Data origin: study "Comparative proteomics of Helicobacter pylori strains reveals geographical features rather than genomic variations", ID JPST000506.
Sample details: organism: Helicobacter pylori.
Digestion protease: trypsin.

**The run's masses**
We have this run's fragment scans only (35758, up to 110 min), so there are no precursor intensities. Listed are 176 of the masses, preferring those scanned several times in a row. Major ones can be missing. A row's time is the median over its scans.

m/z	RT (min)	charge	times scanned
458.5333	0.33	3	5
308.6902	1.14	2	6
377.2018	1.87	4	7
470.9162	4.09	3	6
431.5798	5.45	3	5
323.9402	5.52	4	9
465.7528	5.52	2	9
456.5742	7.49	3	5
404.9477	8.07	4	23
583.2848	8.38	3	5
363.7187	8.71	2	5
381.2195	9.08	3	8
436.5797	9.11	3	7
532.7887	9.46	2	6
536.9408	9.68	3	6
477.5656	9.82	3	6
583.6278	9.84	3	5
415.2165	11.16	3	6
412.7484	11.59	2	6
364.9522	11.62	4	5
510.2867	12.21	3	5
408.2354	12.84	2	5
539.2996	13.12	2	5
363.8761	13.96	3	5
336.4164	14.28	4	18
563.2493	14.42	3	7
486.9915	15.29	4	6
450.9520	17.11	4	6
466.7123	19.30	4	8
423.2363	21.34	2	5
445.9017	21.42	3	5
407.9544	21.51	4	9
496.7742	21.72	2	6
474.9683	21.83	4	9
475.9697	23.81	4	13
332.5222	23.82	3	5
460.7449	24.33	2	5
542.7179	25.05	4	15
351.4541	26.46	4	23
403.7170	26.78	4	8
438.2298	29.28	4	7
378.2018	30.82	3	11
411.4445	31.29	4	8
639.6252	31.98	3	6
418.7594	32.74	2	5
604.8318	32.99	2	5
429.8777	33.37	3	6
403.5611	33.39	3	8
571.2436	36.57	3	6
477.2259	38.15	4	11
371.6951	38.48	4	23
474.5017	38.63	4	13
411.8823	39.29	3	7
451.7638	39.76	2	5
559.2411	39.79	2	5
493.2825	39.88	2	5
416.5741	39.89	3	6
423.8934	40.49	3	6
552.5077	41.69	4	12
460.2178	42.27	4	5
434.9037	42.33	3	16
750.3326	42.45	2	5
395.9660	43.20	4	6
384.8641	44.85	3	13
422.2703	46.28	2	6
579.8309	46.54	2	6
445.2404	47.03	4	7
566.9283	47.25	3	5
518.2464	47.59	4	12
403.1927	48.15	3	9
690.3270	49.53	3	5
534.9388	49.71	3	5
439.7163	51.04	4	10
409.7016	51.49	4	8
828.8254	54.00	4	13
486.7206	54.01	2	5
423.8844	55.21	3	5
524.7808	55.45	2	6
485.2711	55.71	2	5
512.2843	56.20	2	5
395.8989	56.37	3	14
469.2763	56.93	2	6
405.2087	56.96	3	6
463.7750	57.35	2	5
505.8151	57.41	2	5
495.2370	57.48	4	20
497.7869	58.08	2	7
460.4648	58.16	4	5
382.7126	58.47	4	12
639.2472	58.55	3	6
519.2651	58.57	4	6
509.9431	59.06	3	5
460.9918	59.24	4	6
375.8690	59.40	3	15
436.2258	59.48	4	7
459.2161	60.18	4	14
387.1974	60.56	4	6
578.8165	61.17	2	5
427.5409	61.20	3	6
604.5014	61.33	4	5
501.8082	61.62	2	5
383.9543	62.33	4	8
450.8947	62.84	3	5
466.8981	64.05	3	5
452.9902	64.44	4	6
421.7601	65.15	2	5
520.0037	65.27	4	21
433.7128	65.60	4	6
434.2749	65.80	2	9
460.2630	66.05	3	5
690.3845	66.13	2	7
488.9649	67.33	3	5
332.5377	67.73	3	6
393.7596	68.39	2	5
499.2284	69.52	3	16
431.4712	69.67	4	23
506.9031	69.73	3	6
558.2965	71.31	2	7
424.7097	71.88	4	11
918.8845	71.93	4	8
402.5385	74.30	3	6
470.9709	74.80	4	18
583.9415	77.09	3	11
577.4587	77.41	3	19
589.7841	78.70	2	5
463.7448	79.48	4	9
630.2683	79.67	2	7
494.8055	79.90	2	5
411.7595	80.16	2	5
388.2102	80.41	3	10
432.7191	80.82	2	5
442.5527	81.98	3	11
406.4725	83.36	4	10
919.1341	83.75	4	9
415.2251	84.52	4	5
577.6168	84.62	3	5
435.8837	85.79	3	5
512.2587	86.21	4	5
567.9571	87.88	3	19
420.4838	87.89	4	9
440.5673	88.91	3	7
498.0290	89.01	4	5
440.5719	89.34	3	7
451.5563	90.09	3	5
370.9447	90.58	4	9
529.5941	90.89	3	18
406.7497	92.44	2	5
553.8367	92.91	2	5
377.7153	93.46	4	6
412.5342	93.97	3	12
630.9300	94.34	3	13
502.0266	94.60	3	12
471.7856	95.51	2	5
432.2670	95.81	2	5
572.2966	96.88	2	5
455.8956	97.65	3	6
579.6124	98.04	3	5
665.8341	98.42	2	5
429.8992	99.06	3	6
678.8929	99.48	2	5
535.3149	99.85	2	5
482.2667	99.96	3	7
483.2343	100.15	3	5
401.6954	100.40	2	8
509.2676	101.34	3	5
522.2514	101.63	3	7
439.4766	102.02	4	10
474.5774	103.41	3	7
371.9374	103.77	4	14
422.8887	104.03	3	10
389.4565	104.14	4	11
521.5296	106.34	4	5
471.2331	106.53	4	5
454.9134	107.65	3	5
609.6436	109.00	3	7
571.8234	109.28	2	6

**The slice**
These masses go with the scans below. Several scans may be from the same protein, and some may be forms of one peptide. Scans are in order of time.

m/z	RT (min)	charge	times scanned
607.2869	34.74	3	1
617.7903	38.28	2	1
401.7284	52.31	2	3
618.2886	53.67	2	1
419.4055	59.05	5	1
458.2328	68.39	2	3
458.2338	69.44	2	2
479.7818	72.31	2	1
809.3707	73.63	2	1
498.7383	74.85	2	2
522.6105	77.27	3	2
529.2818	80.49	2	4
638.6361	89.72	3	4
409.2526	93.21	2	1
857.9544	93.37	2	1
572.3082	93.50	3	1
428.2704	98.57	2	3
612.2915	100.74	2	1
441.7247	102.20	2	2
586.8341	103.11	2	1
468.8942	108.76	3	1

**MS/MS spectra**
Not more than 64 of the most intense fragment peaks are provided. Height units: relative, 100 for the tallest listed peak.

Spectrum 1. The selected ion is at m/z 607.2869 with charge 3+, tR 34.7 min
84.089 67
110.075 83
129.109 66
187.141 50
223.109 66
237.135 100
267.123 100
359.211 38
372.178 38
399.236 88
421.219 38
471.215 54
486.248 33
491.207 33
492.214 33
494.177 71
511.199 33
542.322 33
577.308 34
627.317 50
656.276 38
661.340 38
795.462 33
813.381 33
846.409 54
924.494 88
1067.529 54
Peak annotations: nothing assigned
Assignment: no reliable match

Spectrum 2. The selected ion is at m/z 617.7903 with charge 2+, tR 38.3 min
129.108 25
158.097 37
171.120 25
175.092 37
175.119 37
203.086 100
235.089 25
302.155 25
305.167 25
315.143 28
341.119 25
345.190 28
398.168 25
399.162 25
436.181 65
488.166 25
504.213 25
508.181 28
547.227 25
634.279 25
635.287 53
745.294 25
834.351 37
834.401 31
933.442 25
Peak annotations: y3+ at 436.181; y5+ at 634.279; y7+ at 834.351; y8+ at 933.442; b2+ at 203.086; b3+ at 302.155; a2+ at 175.092
Assignment: MAVVAEPTC(+57.02)EK (0.99)
Protein: Succinyl-diaminopimelate desuccinylase (dapE, A0AAE7PE17)

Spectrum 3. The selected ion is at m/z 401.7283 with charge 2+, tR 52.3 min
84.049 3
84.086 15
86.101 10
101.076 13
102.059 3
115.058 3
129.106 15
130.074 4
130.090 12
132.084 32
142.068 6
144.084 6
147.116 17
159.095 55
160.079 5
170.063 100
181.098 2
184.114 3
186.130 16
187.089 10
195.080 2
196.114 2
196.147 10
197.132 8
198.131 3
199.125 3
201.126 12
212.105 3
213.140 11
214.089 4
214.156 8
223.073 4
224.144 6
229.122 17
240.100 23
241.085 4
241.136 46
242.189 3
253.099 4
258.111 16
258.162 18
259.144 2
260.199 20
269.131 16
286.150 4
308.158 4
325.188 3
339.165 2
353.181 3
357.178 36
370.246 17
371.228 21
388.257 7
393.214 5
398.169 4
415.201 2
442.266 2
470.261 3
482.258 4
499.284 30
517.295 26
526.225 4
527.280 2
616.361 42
Peak annotations: nothing assigned
Assignment: not identified

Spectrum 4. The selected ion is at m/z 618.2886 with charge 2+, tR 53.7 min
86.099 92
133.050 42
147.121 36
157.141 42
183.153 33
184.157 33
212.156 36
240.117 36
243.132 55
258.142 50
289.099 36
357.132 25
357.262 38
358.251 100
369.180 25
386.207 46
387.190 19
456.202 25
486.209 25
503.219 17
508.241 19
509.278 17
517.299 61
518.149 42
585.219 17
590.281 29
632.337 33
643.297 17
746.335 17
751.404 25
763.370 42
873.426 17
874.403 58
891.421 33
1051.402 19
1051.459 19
Peak annotations: y4+ at 517.299; y5+ at 632.337; y6+ at 763.370; y7+ at 891.421; y8+ at 1051.459; y2-NH3+ at 258.142; y3-H2O+ at 386.207; y3-NH3+ at 387.190; y6-NH3+ at 746.335; y7-H2O+ at 873.426; y7-NH3+ at 874.403; imm(L/I) at 86.099
Assignment: LAC(+57.02)QMDIEQK (0.99)
Protein: Dephospho-CoA kinase (coaE, O25502)

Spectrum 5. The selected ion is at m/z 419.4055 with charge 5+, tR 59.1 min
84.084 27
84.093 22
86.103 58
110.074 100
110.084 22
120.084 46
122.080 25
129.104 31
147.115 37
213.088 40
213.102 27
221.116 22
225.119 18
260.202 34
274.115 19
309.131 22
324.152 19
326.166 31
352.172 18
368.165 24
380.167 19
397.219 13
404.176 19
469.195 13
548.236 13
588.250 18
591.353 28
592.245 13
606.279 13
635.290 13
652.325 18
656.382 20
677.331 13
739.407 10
Peak annotations: nothing assigned
Assignment: no reliable match

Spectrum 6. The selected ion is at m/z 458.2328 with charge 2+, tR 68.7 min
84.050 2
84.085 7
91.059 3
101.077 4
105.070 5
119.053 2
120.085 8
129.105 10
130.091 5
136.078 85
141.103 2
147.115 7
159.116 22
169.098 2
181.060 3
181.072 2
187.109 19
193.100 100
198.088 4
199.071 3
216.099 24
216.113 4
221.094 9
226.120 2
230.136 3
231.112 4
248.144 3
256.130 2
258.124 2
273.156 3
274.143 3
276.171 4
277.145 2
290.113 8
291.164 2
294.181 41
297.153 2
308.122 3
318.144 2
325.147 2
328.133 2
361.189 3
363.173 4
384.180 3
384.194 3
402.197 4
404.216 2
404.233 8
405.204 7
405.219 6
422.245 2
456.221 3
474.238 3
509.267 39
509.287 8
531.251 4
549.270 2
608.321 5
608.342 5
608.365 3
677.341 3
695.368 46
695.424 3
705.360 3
Peak annotations: y1+ at 147.115; y2+ at 294.181; y3+ at 422.245; y4+ at 509.267; y5+ at 608.342; y6+ at 695.368; b2+ at 221.094; b3+ at 308.122; y2-H2O+ at 276.171; y3-H2O+ at 404.233; y3-NH3+ at 405.219; b3-H2O+ at 290.113; a2+ at 193.100; SV-H2O internal at 169.098; SV internal at 187.109; SQ-H2O internal at 198.088; SQ internal at 216.099; SVSQ internal at 402.197; imm(Y) at 136.078
Assignment: GYSVSQFK (0.99)
Protein: Neuraminyllactose-binding hemagglutinin (DD751_03005, A0A496H7R6)

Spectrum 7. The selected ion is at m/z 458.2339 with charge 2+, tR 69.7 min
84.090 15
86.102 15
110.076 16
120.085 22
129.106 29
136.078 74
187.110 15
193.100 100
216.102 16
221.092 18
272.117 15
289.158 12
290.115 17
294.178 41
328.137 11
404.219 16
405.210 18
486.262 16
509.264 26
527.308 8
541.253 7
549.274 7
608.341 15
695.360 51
Same precursor as scan 6. The peaks in common include scan 6's b2+, y2+, y4+, y5+ and y6+.
Peak annotations: y2+ at 294.178; y4+ at 509.264; y5+ at 608.341; y6+ at 695.360; b2+ at 221.092; y3-NH3+ at 405.210; b3-H2O+ at 290.115; a2+ at 193.100; imm(Y) at 136.078
Assignment: GYSVSQFK (0.99)
Protein: Neuraminyllactose-binding hemagglutinin (DD751_03005, A0A496H7R6)

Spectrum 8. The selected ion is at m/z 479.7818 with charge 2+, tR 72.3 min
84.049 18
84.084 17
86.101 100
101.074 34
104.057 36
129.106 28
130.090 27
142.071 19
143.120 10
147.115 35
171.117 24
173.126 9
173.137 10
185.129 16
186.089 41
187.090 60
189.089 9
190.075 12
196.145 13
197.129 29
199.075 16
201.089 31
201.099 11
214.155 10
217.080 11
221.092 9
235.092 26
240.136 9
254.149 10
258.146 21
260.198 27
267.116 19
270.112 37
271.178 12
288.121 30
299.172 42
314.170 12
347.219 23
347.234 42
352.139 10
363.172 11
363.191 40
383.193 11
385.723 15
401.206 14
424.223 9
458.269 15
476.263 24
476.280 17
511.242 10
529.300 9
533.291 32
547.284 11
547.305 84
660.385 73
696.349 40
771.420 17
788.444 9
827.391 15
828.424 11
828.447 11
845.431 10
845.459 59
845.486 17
Peak annotations: y1+ at 147.115; y2+ at 260.198; y3+ at 347.234; y4+ at 476.263; y5+ at 547.305; y6+ at 660.385; y7+ at 788.444; y8+ at 845.486; b3+ at 299.172; y4-H2O+ at 458.269; y5-H2O+ at 529.300; y7-NH3+ at 771.420; y7-H2O++ at 385.723; y8-NH3+ at 828.447; a2+ at 143.120; a3+ at 271.178; AES internal at 288.121; IAE internal at 314.170; IAES internal at 401.206
Assignment: LGQIAESLK (0.99)
Protein: a variant or close relative of Hop family outer membrane protein HopG (hopG, A0AAE7AN09)

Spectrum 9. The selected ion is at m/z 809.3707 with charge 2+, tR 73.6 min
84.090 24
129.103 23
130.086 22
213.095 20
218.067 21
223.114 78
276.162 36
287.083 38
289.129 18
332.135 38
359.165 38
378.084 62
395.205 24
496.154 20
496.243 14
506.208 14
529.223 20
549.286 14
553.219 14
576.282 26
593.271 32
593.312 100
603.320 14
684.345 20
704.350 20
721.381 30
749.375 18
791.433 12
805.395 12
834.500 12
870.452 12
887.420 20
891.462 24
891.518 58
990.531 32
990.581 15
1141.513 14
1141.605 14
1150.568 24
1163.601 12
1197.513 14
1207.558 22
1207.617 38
Peak annotations: y3+ at 395.205; y4+ at 496.243; y5+ at 593.312; y7+ at 834.500; y8+ at 891.518; y9+ at 990.581; y11+ at 1207.617; y12++ at 684.345; y5-NH3+ at 576.282
Assignment: SYC(+57.02)GC(+57.02)VGLKPTYGR (0.99)
Protein: Glutamyl-tRNA(Gln) amidotransferase subunit A (gatA, P56114)

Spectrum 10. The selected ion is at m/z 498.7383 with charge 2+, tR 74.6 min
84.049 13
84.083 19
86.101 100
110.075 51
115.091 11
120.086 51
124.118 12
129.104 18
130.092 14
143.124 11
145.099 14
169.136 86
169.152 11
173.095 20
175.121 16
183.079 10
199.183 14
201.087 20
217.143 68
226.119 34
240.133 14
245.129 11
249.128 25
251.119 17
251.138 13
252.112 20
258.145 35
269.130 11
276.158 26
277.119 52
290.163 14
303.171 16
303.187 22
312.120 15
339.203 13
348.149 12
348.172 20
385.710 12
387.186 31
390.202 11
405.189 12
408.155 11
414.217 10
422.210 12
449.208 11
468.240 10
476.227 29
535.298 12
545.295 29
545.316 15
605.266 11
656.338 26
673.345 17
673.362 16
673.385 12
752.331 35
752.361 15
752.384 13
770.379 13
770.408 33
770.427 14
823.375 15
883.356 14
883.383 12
Peak annotations: y2+ at 276.158; y3+ at 405.189; y4+ at 476.227; y5+ at 605.266; y6+ at 752.361; y7+ at 883.383; b2+ at 245.129; y2-H2O+ at 258.145; y3-H2O+ at 387.186
Assignment: IMFEAEEK (0.90)
Protein: Uncharacterized protein (BB432_02300, A0A2A6TTK6)

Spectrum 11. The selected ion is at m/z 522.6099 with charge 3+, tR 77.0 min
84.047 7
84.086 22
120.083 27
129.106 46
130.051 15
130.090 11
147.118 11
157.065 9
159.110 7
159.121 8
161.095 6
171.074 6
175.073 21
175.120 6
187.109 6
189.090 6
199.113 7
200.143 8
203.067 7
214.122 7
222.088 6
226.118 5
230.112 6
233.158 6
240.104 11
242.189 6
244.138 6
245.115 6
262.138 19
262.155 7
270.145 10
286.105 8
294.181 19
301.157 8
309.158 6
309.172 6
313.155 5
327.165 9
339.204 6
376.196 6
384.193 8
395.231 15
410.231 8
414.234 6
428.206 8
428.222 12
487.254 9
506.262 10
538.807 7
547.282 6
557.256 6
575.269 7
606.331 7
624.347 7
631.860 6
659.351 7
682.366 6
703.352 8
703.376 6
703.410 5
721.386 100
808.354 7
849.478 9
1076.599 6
Peak annotations: y2+ at 294.181; y3+ at 395.231; y5+ at 624.347; y6+ at 721.386; y7+ at 849.478; y9+ at 1076.599; y9++ at 538.807; y11++ at 631.860; b2+ at 203.067; y4-NH3+ at 506.262; y5-H2O+ at 606.331; y6-H2O+ at 703.376; b3-H2O+ at 286.105; a2+ at 175.073; PTQ-H2O internal at 309.158; PTQ internal at 327.165; SVNL internal at 414.234; imm(F) at 120.083
Assignment: DSTSVNLKPTQTFK (0.99)
Protein: a variant or close relative of Glutamyl-tRNA(Gln) amidotransferase subunit A (gatA, P56114)

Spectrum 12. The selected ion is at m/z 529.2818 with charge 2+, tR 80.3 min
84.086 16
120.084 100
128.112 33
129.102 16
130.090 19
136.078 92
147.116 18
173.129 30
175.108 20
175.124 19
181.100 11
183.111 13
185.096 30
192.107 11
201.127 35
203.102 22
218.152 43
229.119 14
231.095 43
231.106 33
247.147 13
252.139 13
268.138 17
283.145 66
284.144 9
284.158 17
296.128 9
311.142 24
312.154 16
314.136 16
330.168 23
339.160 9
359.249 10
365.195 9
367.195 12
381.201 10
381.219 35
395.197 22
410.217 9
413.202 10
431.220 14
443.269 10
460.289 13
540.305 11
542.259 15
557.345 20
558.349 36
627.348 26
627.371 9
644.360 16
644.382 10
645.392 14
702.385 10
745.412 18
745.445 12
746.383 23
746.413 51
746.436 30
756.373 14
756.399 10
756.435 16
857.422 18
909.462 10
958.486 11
Peak annotations: y1+ at 147.116; y2+ at 218.152; y3+ at 381.219; y5+ at 627.348; y6+ at 756.399; y8+ at 958.486; b2+ at 201.127; b4+ at 431.220; y1-H2O+ at 129.102; y1-NH3+ at 130.090; b2-H2O+ at 183.111; b3-H2O+ at 284.158; b4-H2O+ at 413.202; a2+ at 173.129; TEV internal at 330.168; imm(F) at 120.084; imm(Y) at 136.078
Assignment: VTTEVFYAK (0.99)
Protein: 6-phosphogluconolactonase (pgl, A0AAD1DCH5)

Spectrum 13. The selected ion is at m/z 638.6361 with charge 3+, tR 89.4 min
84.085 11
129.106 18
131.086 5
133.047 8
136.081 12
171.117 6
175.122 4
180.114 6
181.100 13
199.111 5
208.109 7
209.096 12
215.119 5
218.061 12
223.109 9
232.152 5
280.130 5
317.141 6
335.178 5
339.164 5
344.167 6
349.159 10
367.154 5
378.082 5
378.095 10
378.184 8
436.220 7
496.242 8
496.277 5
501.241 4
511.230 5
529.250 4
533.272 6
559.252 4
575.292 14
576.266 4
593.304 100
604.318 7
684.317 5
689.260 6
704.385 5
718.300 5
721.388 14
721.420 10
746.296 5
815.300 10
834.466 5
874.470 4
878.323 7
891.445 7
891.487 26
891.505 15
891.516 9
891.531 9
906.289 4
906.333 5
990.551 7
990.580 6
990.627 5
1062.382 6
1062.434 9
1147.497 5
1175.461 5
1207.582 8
Compared with scan 9, this peptide measures about 296.16 Da heavier. Recurring here: that scan's y4+, y5+, y8+ and y9+.
Peak annotations: y1+ at 175.122; y4+ at 496.242; y5+ at 593.304; y6+ at 721.388; y8+ at 891.505; y9+ at 990.580; y11++ at 604.318; y3-NH3+ at 378.184; y5-H2O+ at 575.292; y6-NH3+ at 704.385; y8-NH3+ at 874.470; b2-H2O+ at 208.109; b2-NH3+ at 209.096; b3-NH3+ at 280.130; b4-NH3+ at 367.154; b5-H2O+ at 529.250; b6-H2O+ at 689.260; b7-H2O+ at 746.296; b8-H2O+ at 906.333; b10-H2O+ at 1062.434; C(+57.02)G internal at 218.061
Assignment: QPASYC(+57.02)GC(+57.02)VGLKPTYGR (0.90)
Protein: Glutamyl-tRNA(Gln) amidotransferase subunit A (gatA, P56114)

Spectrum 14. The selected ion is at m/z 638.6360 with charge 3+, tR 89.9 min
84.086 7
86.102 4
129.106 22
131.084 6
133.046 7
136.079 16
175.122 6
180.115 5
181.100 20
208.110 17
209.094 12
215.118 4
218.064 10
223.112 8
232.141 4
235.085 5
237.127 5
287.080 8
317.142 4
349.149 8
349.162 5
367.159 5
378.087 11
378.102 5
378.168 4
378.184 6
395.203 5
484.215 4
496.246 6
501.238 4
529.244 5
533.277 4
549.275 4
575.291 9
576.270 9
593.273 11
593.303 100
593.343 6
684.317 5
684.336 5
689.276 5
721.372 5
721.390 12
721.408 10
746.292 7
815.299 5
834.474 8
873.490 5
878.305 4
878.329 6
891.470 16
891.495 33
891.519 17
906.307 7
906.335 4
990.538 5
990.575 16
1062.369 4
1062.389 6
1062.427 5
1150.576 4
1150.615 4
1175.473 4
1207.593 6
Same precursor as scan 13. The peaks in common include that scan's y1+, y4+, y5+, y6+, y8+ and y9+.
Peak annotations: y1+ at 175.122; y2+ at 232.141; y3+ at 395.203; y4+ at 496.246; y5+ at 593.303; y6+ at 721.390; y7+ at 834.474; y8+ at 891.495; y9+ at 990.575; y10+ at 1150.615; y12++ at 684.336; y2-NH3+ at 215.118; y3-NH3+ at 378.184; y5-H2O+ at 575.291; y5-NH3+ at 576.270; y8-H2O+ at 873.490; b2-H2O+ at 208.110; b2-NH3+ at 209.094; b4-NH3+ at 367.159; b5-H2O+ at 529.244; b6-H2O+ at 689.276; b7-H2O+ at 746.292; b8-H2O+ at 906.335; b10-H2O+ at 1062.427; C(+57.02)GC(+57.02) internal at 378.087
Assignment: QPASYC(+57.02)GC(+57.02)VGLKPTYGR (0.99)
Protein: Glutamyl-tRNA(Gln) amidotransferase subunit A (gatA, P56114)

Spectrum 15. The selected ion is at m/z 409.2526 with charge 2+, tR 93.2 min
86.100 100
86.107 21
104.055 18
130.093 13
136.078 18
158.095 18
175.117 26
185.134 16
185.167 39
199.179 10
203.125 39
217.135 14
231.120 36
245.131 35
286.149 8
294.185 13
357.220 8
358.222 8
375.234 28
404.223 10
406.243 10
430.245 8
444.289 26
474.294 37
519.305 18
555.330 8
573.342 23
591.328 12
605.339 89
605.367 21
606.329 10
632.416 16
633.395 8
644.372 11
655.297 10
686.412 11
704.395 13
Peak annotations: y1+ at 175.117; y3+ at 375.234; y4+ at 474.294; y5+ at 605.339; y1-NH3+ at 158.095; y3-H2O+ at 357.220; y6-H2O+ at 686.412; a2+ at 185.167; imm(M) at 104.055
Assignment: LVMVISR (0.95)
Protein: Sodium/proline symporter (BB468_00630, A0AB36S4X4)

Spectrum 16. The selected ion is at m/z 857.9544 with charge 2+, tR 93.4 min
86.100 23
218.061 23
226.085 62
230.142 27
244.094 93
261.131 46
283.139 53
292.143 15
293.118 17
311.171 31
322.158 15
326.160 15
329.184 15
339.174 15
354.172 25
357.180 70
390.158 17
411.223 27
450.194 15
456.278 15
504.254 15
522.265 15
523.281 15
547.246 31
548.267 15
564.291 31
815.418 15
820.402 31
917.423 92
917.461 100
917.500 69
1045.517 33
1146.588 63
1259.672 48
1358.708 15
Peak annotations: y4+ at 564.291; y7+ at 820.402; y8+ at 917.461; y9++ at 523.281; y10+ at 1146.588; y11+ at 1259.672; b2+ at 244.094; b3+ at 357.180; y3-NH3+ at 450.194; y4-NH3+ at 547.246; b2-H2O+ at 226.085; b3-H2O+ at 339.174; a3+ at 329.184; YE internal at 293.118; imm(L/I) at 86.100
Assignment: ENIVLTKPANAPYER (0.99)
Protein: 6-phosphogluconolactonase (pgl, A0AAD1DCH5)

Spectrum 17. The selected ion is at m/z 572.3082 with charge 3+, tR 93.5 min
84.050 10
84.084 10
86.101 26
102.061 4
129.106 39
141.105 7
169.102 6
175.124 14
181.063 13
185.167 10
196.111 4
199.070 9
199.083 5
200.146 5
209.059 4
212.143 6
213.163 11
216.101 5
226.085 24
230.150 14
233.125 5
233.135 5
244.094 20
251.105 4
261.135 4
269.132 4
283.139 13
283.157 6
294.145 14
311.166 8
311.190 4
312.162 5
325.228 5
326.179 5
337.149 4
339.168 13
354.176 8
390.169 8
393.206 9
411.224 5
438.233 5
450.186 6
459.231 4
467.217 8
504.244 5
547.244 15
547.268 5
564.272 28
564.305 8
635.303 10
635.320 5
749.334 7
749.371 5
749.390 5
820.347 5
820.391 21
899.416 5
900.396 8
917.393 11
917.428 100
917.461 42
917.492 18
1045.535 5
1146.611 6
The same neutral mass as scan 16, in a different charge state and at about the same time. The peaks in common include that scan's b2+, y7+, y8+ and y10+.
Peak annotations: y1+ at 175.124; y3+ at 467.217; y4+ at 564.272; y5+ at 635.320; y6+ at 749.371; y7+ at 820.391; y8+ at 917.461; y8++ at 459.231; y9+ at 1045.535; y10+ at 1146.611; b2+ at 244.094; y4-NH3+ at 547.244; b2-H2O+ at 226.085; b3-H2O+ at 339.168; b4-H2O+ at 438.233; a2+ at 216.101; PAN internal at 283.139; PYE internal at 390.169
Assignment: ENIVLTKPANAPYER (0.99)
Protein: 6-phosphogluconolactonase (pgl, A0AAD1DCH5)

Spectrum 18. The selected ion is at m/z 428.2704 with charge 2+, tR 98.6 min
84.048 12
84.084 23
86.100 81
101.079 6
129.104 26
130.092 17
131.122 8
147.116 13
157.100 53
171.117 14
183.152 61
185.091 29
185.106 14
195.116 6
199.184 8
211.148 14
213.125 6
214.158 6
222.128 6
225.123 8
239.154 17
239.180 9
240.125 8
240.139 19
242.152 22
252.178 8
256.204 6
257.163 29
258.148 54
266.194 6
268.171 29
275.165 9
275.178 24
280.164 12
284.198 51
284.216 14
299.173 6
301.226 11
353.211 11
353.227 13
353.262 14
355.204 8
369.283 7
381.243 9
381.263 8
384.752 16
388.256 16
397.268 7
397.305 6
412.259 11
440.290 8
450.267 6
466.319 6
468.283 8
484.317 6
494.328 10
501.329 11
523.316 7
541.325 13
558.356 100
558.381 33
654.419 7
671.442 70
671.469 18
Peak annotations: y3+ at 388.256; y5+ at 558.356; y6+ at 671.442; y7++ at 384.752; b2+ at 185.091; b4+ at 355.204; b5+ at 468.283; y1-H2O+ at 129.104; y2-H2O+ at 257.163; y2-NH3+ at 258.148; y4-NH3+ at 484.317; y5-NH3+ at 541.325; y6-NH3+ at 654.419; b3-H2O+ at 280.164; b5-H2O+ at 450.267; a2+ at 157.100; a5+ at 440.290; IGL internal at 284.198
Assignment: SPIGLLQK (0.99)
Protein: a variant or close relative of 6-phosphogluconolactonase (pgl, A0AAD1DCH5)

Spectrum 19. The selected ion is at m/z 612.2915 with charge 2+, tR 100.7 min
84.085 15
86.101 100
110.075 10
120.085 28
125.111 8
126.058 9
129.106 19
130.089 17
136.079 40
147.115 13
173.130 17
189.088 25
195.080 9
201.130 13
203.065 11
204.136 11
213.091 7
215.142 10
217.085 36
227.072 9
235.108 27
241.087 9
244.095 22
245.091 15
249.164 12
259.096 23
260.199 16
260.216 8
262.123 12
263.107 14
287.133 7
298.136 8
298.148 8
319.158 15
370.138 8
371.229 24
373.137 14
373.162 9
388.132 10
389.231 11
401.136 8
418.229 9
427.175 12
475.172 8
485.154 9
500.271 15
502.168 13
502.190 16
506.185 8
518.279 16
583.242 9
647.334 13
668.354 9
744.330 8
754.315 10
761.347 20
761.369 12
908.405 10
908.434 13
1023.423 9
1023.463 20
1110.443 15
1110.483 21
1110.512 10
Peak annotations: y1+ at 147.115; y2+ at 260.199; y4+ at 518.279; y5+ at 647.334; y6+ at 761.369; y7+ at 908.434; y8+ at 1023.463; y9+ at 1110.483; y3-H2O+ at 371.229; y4-H2O+ at 500.271; y6-NH3+ at 744.330; b3-H2O+ at 298.136; a2+ at 173.130; NEE internal at 373.137; EEE internal at 388.132; DFNE internal at 506.185
Assignment: LSDFNEEELK (0.99)
Protein: Uncharacterized protein (BB432_02300, A0A2A6TTK6)

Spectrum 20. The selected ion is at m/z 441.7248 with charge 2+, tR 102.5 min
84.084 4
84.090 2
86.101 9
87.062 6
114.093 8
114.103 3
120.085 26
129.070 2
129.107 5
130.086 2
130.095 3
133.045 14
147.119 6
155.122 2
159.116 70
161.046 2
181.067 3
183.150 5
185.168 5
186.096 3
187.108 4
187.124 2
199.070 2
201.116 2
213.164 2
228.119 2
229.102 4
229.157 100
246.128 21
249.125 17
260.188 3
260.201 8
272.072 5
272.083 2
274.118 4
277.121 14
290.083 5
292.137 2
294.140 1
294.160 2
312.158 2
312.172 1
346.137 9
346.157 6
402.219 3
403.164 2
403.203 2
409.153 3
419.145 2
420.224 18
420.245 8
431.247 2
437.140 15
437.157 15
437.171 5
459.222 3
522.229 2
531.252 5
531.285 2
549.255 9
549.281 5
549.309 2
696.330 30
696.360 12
Peak annotations: y2+ at 260.201; y3+ at 420.224; y4+ at 549.281; y5+ at 696.330; b2+ at 187.108; y1-NH3+ at 130.086; y3-H2O+ at 402.219; y3-NH3+ at 403.203; y4-H2O+ at 531.252
Assignment: SVFEC(+57.02)LK (0.90)
Protein: Probable transcriptional regulatory protein HP_0162 (HP_0162, O24970) (or a close relative)

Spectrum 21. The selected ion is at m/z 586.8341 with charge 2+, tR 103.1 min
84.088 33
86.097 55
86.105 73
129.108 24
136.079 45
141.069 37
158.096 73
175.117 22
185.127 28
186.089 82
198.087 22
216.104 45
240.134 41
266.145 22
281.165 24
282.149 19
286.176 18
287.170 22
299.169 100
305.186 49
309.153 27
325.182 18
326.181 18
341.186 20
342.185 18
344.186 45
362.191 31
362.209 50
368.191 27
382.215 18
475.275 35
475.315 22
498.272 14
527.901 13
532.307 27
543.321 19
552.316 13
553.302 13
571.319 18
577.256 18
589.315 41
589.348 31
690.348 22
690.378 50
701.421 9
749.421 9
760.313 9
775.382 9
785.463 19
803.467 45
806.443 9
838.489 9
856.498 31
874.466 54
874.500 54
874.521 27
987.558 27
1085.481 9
Peak annotations: y3+ at 305.186; y4+ at 362.209; y6+ at 532.307; y8+ at 690.378; y9+ at 803.467; y10+ at 874.500; b2+ at 186.089; b3+ at 299.169; y3-H2O+ at 287.170; y4-H2O+ at 344.186; y7-H2O+ at 571.319; y9-H2O+ at 785.463; y10-H2O+ at 856.498; b3-H2O+ at 281.165; b3-NH3+ at 282.149; ALT internal at 286.176; imm(L/I) at 86.097
Assignment: NAIALTGGIGTGK (0.99)
Protein: Dephospho-CoA kinase (coaE, O25502)

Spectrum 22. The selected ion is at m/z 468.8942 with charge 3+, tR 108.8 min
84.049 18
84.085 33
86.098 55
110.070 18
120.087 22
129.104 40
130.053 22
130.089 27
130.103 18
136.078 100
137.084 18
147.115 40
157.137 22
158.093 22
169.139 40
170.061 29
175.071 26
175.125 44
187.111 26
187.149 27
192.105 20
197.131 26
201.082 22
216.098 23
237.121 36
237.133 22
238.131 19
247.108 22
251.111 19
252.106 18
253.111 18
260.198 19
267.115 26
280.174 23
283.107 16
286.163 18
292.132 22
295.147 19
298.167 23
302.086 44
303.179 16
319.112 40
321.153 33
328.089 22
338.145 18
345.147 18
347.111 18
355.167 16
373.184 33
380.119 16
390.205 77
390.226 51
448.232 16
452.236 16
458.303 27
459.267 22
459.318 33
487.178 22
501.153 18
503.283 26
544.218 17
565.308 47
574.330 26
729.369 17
Peak annotations: nothing assigned
Assignment: no confident match

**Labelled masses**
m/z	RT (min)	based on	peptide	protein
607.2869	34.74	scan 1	no label	-
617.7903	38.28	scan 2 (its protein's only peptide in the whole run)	MAVVAEPTC(+57.02)EK	dapE (rests on one peptide)
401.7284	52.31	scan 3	no label	-
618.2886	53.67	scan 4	LAC(+57.02)QMDIEQK	coaE
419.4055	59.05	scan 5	no label	-
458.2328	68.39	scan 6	GYSVSQFK	Neuraminyllactose-binding hemagglutinin (A0A496H7R6)
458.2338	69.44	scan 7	GYSVSQFK	Neuraminyllactose-binding hemagglutinin (A0A496H7R6)
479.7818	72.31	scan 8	LGQIAESLK	a variant or close relative of hopG
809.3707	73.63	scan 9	SYC(+57.02)GC(+57.02)VGLKPTYGR	gatA
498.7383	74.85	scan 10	IMFEAEEK	Uncharacterized protein (A0A2A6TTK6)
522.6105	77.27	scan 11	DSTSVNLKPTQTFK	a variant or close relative of gatA
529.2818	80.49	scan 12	VTTEVFYAK	pgl
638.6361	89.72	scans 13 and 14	QPASYC(+57.02)GC(+57.02)VGLKPTYGR	gatA
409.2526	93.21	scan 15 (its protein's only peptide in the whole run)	LVMVISR	Sodium/proline symporter (A0AB36S4X4) (rests on one peptide)
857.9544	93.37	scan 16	ENIVLTKPANAPYER	pgl
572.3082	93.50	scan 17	ENIVLTKPANAPYER	pgl
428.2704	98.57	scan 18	SPIGLLQK	a variant or close relative of pgl
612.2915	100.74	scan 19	LSDFNEEELK	Uncharacterized protein (A0A2A6TTK6)
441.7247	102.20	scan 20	SVFEC(+57.02)LK	HP_0162 (or a close relative)
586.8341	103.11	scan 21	NAIALTGGIGTGK	coaE
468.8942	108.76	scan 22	no label	-

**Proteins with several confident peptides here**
- Scans 4 and 21: 2 peptides of Dephospho-CoA kinase (coaE, O25502). These scans cover residues 5-17 and 158-167 of its 196 residues.
- Scans 9, 11, 13 and 14: 3 peptides of Glutamyl-tRNA(Gln) amidotransferase subunit A (gatA, P56114) or of its close relatives.
- Scans 10 and 19: 2 peptides of Uncharacterized protein (BB432_02300, A0A2A6TTK6). These scans cover residues 60-77 of its 112 residues.
- Scans 12, 16, 17 and 18: 3 peptides of 6-phosphogluconolactonase (pgl, A0AAD1DCH5) or of its close relatives.